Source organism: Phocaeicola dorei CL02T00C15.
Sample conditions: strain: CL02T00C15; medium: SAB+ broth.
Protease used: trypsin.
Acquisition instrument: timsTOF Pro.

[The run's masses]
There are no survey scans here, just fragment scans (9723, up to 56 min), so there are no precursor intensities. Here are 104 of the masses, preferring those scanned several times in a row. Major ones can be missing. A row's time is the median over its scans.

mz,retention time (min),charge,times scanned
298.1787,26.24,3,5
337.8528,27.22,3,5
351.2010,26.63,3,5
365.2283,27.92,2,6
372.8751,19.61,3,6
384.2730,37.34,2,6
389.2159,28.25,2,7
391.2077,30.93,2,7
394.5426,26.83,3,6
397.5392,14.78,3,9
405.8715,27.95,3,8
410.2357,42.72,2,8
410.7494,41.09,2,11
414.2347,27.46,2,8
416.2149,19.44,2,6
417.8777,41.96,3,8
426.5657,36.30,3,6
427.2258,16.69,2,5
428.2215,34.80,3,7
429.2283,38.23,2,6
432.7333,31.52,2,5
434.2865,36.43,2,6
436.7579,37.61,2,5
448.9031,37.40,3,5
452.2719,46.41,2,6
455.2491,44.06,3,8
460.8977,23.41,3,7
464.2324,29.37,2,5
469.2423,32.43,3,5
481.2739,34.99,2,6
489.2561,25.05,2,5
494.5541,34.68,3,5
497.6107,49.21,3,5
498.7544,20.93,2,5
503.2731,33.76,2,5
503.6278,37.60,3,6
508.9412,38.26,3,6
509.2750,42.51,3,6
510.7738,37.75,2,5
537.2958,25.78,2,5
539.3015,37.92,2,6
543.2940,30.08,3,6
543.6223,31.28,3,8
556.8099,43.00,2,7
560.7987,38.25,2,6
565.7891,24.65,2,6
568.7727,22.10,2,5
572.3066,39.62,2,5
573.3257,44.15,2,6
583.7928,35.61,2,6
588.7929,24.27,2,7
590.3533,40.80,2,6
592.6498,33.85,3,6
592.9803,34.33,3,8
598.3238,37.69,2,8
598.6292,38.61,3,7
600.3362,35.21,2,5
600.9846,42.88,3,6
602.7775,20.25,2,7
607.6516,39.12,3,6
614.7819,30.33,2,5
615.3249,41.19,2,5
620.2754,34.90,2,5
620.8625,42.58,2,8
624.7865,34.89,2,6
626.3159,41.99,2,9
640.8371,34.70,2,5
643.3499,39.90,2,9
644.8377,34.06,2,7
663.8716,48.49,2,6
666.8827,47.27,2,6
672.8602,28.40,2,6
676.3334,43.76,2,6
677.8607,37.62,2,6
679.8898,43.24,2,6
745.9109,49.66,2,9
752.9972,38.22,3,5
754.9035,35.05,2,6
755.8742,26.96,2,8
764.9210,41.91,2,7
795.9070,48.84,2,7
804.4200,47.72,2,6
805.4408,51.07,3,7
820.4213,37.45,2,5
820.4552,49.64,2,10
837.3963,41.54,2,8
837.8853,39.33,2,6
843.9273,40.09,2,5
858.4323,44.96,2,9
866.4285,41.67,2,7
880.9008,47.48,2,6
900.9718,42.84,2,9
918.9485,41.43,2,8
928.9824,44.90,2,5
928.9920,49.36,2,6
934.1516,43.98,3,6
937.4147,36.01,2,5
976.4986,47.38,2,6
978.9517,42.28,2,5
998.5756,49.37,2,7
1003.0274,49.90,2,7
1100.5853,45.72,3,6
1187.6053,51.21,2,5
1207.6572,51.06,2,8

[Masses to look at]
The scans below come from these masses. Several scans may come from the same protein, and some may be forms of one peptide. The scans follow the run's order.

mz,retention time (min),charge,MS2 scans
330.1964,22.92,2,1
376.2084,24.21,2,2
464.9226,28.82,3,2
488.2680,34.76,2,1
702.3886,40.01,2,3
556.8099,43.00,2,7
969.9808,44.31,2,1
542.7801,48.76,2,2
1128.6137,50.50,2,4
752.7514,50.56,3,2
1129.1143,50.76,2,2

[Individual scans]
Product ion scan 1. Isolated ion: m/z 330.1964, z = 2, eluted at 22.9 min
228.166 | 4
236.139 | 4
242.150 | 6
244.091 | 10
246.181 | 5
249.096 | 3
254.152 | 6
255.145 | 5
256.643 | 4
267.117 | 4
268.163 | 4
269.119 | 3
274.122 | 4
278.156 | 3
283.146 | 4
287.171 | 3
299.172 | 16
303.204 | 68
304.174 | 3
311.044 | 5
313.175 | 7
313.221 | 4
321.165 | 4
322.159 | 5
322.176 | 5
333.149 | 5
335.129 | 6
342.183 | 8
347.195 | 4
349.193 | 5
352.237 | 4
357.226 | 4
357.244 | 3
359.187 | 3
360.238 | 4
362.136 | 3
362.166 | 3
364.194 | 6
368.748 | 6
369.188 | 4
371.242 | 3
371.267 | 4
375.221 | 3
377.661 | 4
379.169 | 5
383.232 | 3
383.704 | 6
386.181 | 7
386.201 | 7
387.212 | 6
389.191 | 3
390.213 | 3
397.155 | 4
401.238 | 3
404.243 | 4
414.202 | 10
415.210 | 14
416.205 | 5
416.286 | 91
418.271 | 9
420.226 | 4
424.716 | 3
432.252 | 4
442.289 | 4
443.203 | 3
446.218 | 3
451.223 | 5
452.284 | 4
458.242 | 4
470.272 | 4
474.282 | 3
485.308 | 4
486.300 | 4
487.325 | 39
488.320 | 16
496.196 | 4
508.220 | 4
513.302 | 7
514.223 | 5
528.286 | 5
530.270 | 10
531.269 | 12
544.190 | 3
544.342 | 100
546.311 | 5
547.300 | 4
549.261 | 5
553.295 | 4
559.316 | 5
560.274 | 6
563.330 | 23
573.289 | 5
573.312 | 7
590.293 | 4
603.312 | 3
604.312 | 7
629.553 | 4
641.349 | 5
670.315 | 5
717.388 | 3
Candidates, best first:
1. N(deam)GALGVK | 50%
2. NGALGVK as its M+1 isotope | 40%
Protein: Alkaline phosphatase (CE91St7_17640, A0A076J593)
Matched peaks, assuming the first: 246.18 [y2] | 303.20 [y3] | 416.29 [y4] | 487.33 [y5] | 544.34 [y6] | 244.09 [b3] | 414.20 [b5] | 386.20 [a5] | 242.15 [internal GAL] | 299.17 [internal GALG]

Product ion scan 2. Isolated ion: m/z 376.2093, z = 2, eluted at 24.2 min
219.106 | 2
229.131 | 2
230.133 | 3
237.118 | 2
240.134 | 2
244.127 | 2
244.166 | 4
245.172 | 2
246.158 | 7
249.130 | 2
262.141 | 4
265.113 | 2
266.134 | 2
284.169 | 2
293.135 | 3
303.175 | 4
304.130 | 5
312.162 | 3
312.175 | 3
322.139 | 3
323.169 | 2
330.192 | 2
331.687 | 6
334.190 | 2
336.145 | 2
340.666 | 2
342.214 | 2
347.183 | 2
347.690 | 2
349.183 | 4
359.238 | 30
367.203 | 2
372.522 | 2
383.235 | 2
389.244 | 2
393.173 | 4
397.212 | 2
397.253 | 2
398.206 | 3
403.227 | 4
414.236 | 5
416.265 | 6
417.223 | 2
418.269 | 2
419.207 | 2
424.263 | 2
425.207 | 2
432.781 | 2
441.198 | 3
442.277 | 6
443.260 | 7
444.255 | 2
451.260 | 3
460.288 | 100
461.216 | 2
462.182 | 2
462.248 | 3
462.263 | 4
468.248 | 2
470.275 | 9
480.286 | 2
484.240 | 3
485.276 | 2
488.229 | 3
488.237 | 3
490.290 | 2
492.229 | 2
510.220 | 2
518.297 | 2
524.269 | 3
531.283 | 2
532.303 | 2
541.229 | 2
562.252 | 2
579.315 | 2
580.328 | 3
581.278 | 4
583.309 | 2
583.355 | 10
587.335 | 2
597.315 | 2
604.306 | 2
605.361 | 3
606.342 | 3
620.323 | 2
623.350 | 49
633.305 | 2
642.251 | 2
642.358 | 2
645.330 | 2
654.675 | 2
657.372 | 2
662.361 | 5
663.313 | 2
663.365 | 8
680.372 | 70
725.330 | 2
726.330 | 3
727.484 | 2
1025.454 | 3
Candidates, best first:
1. AGYTIAR | 99%
Protein: Alkaline phosphatase (CE91St7_17640, A0A076J593)
Matched peaks: 246.16 [y2] | 359.24 [y3] | 460.29 [y4] | 623.35 [y5] | 312.18 [y5^2+] | 680.37 [y6] | 393.17 [b4] | 229.13 [y2-NH3] | 342.21 [y3-NH3] | 442.28 [y4-H2O] | 443.26 [y4-NH3] | 303.18 [y5-H2O^2+] | 662.36 [y6-H2O] | 331.69 [y6-H2O^2+] | 367.20 [parent-H2O^2+] | 304.13 [internal GYT-H2O] | 322.14 [internal GYT]

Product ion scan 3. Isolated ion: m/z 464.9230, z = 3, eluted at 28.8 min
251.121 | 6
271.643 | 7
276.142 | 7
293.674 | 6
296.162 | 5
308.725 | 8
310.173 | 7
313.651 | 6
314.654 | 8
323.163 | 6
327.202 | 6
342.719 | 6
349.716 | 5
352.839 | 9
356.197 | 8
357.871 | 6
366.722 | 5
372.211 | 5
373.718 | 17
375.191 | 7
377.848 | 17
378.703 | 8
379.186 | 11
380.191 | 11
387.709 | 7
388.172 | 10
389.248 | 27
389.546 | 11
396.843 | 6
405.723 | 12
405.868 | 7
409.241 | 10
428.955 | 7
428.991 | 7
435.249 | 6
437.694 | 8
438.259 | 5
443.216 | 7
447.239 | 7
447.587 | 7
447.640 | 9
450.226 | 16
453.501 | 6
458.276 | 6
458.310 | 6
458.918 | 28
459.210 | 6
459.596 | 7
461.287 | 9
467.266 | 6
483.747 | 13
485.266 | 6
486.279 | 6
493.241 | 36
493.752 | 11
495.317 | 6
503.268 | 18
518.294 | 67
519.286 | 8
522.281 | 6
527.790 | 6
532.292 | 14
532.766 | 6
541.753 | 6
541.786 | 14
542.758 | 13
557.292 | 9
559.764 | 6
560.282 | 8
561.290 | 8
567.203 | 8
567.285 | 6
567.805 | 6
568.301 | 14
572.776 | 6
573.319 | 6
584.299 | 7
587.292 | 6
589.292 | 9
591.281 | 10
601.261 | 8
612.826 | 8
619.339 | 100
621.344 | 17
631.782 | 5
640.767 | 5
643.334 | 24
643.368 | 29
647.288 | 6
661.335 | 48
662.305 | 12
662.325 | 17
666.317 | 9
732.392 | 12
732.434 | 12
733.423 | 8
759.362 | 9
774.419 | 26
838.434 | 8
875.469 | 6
Candidates, best first:
1. KKGDMTLTEITR | 90%
Protein: Alkaline phosphatase (CE91St7_17640, A0A076J593)
Matched peaks: 389.25 [y3] | 518.29 [y4] | 619.34 [y5] | 310.17 [y5^2+] | 732.43 [y6] | 366.72 [y6^2+] | 560.28 [b5] | 661.34 [b6] | 774.42 [b7] | 387.71 [b7^2+] | 875.47 [b8] | 271.64 [b5-H2O^2+] | 643.33 [b6-H2O] | 378.70 [b7-H2O^2+] | 493.75 [b9-H2O^2+] | 532.29 [a5] | 458.92 [parent-H2O^3+]

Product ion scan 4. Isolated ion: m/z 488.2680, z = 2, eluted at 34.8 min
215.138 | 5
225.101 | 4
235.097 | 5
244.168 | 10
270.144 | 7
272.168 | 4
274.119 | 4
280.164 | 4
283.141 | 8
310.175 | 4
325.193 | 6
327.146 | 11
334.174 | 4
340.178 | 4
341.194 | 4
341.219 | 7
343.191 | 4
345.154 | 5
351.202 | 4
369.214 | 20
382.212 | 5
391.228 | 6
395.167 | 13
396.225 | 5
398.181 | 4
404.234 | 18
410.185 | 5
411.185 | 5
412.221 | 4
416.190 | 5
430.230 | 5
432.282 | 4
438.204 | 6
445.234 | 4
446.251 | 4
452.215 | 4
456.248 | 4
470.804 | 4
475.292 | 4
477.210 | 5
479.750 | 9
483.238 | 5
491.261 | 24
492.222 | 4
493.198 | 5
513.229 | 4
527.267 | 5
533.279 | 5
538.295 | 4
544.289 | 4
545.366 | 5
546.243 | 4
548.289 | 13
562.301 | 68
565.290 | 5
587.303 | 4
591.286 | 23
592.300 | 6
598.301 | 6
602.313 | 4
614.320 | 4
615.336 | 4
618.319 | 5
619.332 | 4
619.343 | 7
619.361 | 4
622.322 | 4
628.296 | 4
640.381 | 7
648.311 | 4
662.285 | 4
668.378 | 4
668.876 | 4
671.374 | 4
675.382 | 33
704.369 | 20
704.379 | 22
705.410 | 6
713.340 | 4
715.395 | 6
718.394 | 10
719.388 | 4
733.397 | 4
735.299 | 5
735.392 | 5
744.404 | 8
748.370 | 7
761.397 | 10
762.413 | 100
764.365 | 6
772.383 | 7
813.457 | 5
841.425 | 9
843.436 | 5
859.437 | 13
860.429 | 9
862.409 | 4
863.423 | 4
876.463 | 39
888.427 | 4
Candidates, best first:
1. VNSIASWAK | 99%
Protein: Alkaline phosphatase (CE91St7_17640, A0A076J593)
Matched peaks: 404.23 [y3] | 491.26 [y4] | 562.30 [y5] | 675.38 [y6] | 762.41 [y7] | 876.46 [y8] | 544.29 [y5-H2O] | 744.40 [y7-H2O] | 859.44 [y8-NH3] | 283.14 [b3-H2O] | 396.23 [b4-H2O] | 479.75 [parent-NH3^2+] | 327.15 [internal ASW-H2O] | 345.15 [internal ASW]

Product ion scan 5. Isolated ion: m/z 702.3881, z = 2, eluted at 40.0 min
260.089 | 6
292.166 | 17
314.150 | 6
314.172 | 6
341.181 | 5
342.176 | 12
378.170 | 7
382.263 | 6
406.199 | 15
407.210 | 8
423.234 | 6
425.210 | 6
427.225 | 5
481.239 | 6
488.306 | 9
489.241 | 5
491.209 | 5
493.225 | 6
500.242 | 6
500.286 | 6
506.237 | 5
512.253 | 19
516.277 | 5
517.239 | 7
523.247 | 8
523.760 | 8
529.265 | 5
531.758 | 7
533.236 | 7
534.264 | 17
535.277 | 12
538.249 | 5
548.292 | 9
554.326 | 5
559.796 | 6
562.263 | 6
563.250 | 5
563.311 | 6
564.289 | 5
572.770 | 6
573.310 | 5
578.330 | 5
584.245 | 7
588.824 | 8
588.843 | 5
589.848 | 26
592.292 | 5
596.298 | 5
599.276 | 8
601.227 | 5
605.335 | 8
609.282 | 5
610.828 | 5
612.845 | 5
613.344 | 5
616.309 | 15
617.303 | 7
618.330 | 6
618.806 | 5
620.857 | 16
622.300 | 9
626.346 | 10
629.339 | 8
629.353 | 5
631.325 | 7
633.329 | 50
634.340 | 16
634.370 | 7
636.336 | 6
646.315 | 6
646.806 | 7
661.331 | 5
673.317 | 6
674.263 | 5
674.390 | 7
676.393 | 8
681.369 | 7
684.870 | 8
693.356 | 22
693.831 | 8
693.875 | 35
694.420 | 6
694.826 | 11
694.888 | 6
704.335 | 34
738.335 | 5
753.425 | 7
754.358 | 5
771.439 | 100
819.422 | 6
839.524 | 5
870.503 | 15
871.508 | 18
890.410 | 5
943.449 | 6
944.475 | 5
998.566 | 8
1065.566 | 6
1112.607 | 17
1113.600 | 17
Candidates, best first:
1. YKNQVPWEVIK | 99%
Protein: Alkaline phosphatase (CE91St7_17640, A0A076J593)
Matched peaks: 488.31 [y4] | 674.39 [y5] | 771.44 [y6] | 870.50 [y7] | 998.57 [y8] | 1112.61 [y9] | 620.86 [y10^2+] | 292.17 [b2] | 534.26 [b4] | 633.33 [b5] | 629.34 [b10^2+] | 753.43 [y6-H2O] | 548.29 [y9-NH3^2+] | 517.24 [b4-NH3] | 616.31 [b5-NH3] | 564.29 [b9-NH3^2+] | 605.34 [a5] | 693.88 [parent-NH3^2+] | 342.18 [internal NQV] | 512.25 [internal VPWE]

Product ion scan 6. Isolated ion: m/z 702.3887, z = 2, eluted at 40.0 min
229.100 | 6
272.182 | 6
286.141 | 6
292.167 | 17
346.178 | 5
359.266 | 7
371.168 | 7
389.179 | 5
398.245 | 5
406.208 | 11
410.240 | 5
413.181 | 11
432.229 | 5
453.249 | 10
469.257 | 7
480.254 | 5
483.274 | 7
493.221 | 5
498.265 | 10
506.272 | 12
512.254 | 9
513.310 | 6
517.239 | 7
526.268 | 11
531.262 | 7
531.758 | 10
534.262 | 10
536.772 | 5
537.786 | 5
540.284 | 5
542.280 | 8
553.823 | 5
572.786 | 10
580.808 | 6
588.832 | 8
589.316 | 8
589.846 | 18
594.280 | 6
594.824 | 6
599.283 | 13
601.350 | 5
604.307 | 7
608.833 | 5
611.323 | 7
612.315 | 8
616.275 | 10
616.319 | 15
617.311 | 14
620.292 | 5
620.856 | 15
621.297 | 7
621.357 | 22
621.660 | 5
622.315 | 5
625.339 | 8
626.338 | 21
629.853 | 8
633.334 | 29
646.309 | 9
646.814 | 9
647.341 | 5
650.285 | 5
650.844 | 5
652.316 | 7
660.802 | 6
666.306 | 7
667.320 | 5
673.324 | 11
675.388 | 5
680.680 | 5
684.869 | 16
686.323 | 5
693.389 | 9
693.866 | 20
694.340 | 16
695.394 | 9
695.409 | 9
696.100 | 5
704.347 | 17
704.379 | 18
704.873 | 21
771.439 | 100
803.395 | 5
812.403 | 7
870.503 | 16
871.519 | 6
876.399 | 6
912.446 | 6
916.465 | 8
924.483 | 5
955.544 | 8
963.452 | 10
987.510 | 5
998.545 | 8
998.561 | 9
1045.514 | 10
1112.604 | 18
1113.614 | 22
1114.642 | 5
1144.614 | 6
Same precursor as scan 5 and at about the same time. The peaks in common include scan 5's b2, b4, b5, y6, y7, y8, y9 and y10^2+.
Candidates, best first:
1. YKNQVPWEVIK | 99%
Protein: Alkaline phosphatase (CE91St7_17640, A0A076J593)
Matched peaks: 359.27 [y3] | 771.44 [y6] | 870.50 [y7] | 998.56 [y8] | 1112.60 [y9] | 620.86 [y10^2+] | 292.17 [b2] | 406.21 [b3] | 534.26 [b4] | 633.33 [b5] | 916.47 [b7] | 1045.51 [b8] | 572.79 [b9^2+] | 389.18 [b3-NH3] | 517.24 [b4-NH3] | 616.32 [b5-NH3] | 506.27 [a4] | 693.39 [parent-H2O^2+] | 693.87 [parent-NH3^2+] | 413.18 [internal PWE] | 621.36 [y10^2+ iso1] | 1113.61 [y9 iso1]

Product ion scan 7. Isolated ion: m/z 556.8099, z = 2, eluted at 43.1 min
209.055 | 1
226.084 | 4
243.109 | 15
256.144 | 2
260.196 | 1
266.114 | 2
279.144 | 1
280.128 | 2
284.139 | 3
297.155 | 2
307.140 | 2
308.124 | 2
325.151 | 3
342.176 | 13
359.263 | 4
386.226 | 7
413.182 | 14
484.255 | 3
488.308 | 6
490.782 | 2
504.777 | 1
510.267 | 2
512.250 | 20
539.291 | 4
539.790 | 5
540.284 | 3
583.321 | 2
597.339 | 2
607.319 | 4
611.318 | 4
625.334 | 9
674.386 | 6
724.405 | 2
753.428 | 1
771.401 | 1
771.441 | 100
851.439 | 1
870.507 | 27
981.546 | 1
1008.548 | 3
Compared with scan 5, this peptide measures about 291.16 Da lighter. The peaks in common include scan 5's y4, y5, y6 and y7. Moved by the same mass: that scan's b4 to 243.11 (b2 here), b5 to 342.18 (b3 here).
Candidates, best first:
1. NQVPWEVIK | 99%
Protein: Alkaline phosphatase (CE91St7_17640, A0A076J593)
Matched peaks: 260.20 [y2] | 359.26 [y3] | 488.31 [y4] | 674.39 [y5] | 771.44 [y6] | 386.23 [y6^2+] | 870.51 [y7] | 243.11 [b2] | 342.18 [b3] | 753.43 [y6-H2O] | 981.55 [y8-NH3] | 490.78 [y8-H2O^2+] | 226.08 [b2-NH3] | 325.15 [b3-NH3] | 256.14 [internal PW-CO] | 284.14 [internal PW] | 413.18 [internal PWE] | 512.25 [internal VPWE] | 625.33 [internal PWEVI]

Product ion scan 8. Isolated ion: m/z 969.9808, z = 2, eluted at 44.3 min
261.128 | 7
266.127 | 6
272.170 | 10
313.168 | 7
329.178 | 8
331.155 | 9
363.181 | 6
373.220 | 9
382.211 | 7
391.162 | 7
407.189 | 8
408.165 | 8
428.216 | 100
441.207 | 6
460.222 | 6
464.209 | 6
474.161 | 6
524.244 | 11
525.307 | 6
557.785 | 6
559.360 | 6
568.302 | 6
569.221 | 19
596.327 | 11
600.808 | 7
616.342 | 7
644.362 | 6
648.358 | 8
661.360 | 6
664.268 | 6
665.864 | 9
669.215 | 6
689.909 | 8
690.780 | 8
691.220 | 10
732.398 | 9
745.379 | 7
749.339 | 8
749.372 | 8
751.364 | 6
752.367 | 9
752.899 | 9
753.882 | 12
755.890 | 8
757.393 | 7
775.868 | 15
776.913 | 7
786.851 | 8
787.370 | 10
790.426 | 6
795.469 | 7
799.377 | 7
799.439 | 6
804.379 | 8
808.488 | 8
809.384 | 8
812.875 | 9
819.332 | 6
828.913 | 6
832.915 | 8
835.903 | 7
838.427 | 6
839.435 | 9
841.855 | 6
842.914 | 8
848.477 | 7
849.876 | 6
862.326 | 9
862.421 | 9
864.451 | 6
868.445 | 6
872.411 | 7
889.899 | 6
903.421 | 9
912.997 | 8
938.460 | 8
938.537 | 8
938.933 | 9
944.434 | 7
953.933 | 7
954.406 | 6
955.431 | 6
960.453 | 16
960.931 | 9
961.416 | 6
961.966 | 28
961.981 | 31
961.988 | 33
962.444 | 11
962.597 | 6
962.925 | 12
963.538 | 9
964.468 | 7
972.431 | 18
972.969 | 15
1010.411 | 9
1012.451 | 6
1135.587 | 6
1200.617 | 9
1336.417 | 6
Candidates, best first: unassigned

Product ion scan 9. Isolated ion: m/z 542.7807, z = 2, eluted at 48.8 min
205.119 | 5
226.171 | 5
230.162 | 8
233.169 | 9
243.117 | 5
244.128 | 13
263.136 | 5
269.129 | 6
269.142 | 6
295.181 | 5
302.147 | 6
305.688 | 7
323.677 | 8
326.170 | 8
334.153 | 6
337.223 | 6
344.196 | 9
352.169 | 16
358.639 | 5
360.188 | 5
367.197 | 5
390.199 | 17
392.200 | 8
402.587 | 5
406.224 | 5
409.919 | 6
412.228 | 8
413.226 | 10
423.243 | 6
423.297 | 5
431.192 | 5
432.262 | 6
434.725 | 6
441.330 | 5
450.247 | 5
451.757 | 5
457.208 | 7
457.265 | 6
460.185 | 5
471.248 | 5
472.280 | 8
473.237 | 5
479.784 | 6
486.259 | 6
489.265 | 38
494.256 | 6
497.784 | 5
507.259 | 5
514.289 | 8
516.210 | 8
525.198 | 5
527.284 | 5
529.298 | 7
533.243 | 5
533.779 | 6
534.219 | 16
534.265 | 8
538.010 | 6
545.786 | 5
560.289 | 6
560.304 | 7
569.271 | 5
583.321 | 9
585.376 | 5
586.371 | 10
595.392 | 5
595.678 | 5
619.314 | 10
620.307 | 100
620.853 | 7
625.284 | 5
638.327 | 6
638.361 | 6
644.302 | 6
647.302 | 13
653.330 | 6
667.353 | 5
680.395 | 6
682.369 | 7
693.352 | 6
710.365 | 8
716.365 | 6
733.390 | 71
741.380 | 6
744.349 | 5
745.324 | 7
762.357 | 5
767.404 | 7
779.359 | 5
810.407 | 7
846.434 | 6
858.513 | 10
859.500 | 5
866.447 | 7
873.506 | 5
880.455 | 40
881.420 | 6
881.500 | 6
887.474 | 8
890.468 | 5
Candidates, best first:
1. GFFLMVEGGK | 99%
Protein: Alkaline phosphatase (CE91St7_17640, A0A076J593)
Matched peaks: 390.20 [y4] | 489.27 [y5] | 620.31 [y6] | 733.39 [y7] | 367.20 [y7^2+] | 880.46 [y8] | 352.17 [b3] | 881.42 [b8] | 244.13 [y3-NH3] | 471.25 [y5-H2O] | 302.15 [y6-NH3^2+] | 716.37 [y7-NH3] | 334.15 [b3-H2O] | 533.78 [parent-H2O^2+] | 534.27 [parent-NH3^2+] | 392.20 [internal FLM]

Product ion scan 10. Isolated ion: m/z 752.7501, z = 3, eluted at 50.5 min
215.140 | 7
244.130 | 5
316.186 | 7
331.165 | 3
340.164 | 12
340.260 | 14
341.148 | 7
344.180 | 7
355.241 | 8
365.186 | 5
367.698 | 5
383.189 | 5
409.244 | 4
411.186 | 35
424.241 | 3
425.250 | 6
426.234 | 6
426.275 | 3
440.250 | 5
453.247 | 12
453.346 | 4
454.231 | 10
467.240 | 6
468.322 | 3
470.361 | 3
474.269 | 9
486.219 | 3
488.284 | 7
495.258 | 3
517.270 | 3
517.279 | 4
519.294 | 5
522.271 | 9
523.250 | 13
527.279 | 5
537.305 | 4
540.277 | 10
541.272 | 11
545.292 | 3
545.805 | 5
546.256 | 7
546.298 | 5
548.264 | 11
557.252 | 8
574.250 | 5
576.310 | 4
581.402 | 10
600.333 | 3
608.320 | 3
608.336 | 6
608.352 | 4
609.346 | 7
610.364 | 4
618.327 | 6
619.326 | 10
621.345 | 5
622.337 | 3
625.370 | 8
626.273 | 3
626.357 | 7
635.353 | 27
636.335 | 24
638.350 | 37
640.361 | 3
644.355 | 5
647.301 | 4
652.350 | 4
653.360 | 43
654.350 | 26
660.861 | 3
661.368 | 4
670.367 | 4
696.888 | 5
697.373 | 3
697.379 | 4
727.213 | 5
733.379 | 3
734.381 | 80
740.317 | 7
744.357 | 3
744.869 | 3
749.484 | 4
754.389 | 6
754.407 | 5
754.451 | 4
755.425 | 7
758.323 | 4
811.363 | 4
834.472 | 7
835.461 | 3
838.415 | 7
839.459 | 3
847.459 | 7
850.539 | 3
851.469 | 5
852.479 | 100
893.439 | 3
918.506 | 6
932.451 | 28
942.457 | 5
Candidates, best first:
1. LILLQPATATDNSAIPYAIDR | 90%
Protein: Alkaline phosphatase (CE91St7_17640, A0A076J593)
Matched peaks: 474.27 [y4] | 734.38 [y6] | 367.70 [y6^2+] | 847.46 [y7] | 424.24 [y7^2+] | 918.51 [y8] | 838.42 [y16^2+] | 340.26 [b3] | 453.35 [b4] | 581.40 [b5] | 749.48 [b7] | 850.54 [b8] | 619.33 [y5-H2O] | 893.44 [y17-H2O^2+]

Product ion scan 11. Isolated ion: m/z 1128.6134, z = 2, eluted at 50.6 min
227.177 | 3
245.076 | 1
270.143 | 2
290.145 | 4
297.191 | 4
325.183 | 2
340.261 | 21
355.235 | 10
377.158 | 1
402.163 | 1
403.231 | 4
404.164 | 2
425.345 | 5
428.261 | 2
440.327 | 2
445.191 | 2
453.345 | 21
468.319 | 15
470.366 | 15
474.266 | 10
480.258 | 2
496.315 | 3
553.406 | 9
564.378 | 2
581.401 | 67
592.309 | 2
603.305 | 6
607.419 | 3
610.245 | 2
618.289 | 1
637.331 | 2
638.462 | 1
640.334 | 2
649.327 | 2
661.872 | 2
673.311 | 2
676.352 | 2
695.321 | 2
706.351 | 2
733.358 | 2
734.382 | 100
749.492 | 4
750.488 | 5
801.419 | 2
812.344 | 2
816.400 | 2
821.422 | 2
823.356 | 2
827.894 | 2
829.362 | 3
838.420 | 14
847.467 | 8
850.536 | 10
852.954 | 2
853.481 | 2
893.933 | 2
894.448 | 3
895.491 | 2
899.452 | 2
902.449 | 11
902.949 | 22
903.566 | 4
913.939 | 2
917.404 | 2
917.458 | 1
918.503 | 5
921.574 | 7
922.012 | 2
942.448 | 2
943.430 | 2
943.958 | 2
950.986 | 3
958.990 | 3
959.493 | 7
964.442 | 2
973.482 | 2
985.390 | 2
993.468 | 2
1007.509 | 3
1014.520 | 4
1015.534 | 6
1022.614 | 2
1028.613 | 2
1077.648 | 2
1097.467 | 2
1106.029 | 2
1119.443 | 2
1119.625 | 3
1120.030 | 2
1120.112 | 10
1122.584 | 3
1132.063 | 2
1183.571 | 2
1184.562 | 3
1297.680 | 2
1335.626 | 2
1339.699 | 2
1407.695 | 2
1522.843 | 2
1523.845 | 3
Same neutral mass as scan 10, in a different charge state and at about the same time. The peaks in common include that scan's b5, b7, b8, y4, y6, y7, y8 and y16^2+.
Candidates, best first:
1. LILLQPATATDNSAIPYAIDR | 99%
Protein: Alkaline phosphatase (CE91St7_17640, A0A076J593)
Matched peaks: 290.15 [y2] | 403.23 [y3] | 474.27 [y4] | 637.33 [y5] | 734.38 [y6] | 847.47 [y7] | 918.50 [y8] | 838.42 [y16^2+] | 902.45 [y17^2+] | 958.99 [y18^2+] | 1015.53 [y19^2+] | 227.18 [b2] | 340.26 [b3] | 453.35 [b4] | 581.40 [b5] | 749.49 [b7] | 850.54 [b8] | 921.57 [b9] | 1022.61 [b10] | 1522.84 [b15] | 893.93 [y17-NH3^2+] | 564.38 [b5-NH3] | 903.57 [b9-H2O] | 425.35 [a4] | 553.41 [a5] | 1119.63 [parent-H2O^2+] | 1120.11 [parent-NH3^2+] | 270.14 [internal PAT] | 355.24 [internal LLQ] | 402.16 [internal ATDN] | 468.32 [internal ILLQ] | 902.95 [y17^2+ iso1] | 959.49 [y18^2+ iso1] | 1523.85 [b15 iso1]

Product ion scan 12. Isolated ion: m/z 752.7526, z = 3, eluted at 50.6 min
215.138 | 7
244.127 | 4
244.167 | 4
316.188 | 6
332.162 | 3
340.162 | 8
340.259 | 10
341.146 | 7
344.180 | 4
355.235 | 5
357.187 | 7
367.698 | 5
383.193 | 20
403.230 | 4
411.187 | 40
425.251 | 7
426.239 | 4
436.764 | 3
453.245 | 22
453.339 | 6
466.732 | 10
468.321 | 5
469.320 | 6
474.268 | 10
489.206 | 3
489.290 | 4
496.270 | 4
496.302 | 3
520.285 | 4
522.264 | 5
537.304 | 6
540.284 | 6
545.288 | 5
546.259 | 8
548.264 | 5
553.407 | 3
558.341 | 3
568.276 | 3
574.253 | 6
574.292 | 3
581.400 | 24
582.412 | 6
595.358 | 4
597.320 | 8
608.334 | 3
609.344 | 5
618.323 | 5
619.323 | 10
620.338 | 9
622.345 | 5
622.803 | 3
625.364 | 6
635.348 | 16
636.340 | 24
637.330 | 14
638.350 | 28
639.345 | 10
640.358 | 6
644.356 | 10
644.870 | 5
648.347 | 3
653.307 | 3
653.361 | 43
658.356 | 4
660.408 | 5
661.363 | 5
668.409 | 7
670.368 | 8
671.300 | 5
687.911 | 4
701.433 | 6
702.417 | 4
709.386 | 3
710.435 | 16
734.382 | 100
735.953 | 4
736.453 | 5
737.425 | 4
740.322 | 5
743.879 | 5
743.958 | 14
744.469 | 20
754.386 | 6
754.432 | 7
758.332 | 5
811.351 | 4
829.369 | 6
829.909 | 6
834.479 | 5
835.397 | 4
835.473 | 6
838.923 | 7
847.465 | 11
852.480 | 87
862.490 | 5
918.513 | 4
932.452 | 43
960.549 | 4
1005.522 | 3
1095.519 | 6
The same precursor as scan 10 and at about the same time. The peaks in common include that scan's b3, b4, b5, y4, y6, y6^2+, y7 and y8.
Candidates, best first:
1. LILLQPATATDNSAIPYAIDR | 99%
Protein: Alkaline phosphatase (CE91St7_17640, A0A076J593)
Matched peaks: 403.23 [y3] | 474.27 [y4] | 637.33 [y5] | 734.38 [y6] | 367.70 [y6^2+] | 847.47 [y7] | 918.51 [y8] | 1005.52 [y9] | 340.26 [b3] | 453.34 [b4] | 581.40 [b5] | 619.32 [y5-H2O] | 829.91 [y16-NH3^2+] | 553.41 [a5] | 244.13 [internal ATA] | 332.16 [internal PYA] | 355.24 [internal LLQ] | 468.32 [internal ILLQ]

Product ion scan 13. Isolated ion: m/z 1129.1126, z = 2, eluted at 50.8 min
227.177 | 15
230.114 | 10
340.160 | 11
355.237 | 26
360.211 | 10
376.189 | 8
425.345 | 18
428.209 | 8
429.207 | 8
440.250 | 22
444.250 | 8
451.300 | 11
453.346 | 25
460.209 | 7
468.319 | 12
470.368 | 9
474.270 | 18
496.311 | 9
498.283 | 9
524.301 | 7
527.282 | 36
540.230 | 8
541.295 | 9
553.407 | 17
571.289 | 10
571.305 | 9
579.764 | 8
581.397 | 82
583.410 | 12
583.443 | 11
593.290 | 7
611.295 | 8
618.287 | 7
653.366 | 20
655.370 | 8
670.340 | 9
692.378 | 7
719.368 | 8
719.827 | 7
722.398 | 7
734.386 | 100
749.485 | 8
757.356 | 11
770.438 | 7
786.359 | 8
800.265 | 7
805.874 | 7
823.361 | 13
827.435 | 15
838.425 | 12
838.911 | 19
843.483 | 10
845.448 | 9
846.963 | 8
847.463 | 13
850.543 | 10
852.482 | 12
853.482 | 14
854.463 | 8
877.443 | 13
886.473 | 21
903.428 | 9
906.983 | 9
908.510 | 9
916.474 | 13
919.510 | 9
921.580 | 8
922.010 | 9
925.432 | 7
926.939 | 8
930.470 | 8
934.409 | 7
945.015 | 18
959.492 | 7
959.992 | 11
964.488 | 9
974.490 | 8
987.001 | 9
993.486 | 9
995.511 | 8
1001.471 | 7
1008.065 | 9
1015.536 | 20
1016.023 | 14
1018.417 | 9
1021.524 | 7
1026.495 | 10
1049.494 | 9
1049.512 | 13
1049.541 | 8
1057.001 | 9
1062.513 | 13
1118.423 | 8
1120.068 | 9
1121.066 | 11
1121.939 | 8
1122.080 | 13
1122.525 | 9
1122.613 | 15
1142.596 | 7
Candidates, best first:
1. LILLQPATATDN(deam)SAIPYAIDR | 50%
2. LILLQPATATDNSAIPYAIDR as its M+1 isotope | 45%
Protein: Alkaline phosphatase (CE91St7_17640, A0A076J593)
Matched peaks, assuming the first: 474.27 [y4] | 734.39 [y6] | 847.46 [y7] | 618.29 [y11^2+] | 838.91 [y16^2+] | 959.49 [y18^2+] | 1016.02 [y19^2+] | 227.18 [b2] | 453.35 [b4] | 581.40 [b5] | 749.49 [b7] | 850.54 [b8] | 921.58 [b9] | 553.41 [a5] | 355.24 [internal LLQ] | 468.32 [internal ILLQ] | 959.99 [y18^2+ iso1]

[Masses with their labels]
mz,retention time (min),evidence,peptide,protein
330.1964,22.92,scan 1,N(deam)GALGVK (uncertain),Alkaline phosphatase (A0A076J593)
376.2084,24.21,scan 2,AGYTIAR,Alkaline phosphatase (A0A076J593)
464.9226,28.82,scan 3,KKGDMTLTEITR,Alkaline phosphatase (A0A076J593)
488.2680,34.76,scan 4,VNSIASWAK,Alkaline phosphatase (A0A076J593)
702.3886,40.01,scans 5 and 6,YKNQVPWEVIK,Alkaline phosphatase (A0A076J593)
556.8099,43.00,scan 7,NQVPWEVIK,Alkaline phosphatase (A0A076J593)
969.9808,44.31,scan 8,unknown,-
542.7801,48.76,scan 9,GFFLMVEGGK,Alkaline phosphatase (A0A076J593)
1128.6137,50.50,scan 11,LILLQPATATDNSAIPYAIDR,Alkaline phosphatase (A0A076J593)
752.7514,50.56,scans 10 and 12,LILLQPATATDNSAIPYAIDR,Alkaline phosphatase (A0A076J593)
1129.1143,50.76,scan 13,LILLQPATATDN(deam)SAIPYAIDR (uncertain),Alkaline phosphatase (A0A076J593)

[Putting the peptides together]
- Scans 1, 2, 3, 4, 5, 6, 7, 9, 10, 11, 12 and 13: 8 peptides of Alkaline phosphatase (CE91St7_17640, A0A076J593). These scans cover residues 96-102, 109-117, 192-198, 213-245, 258-267 and 353-363 of its 472 residues.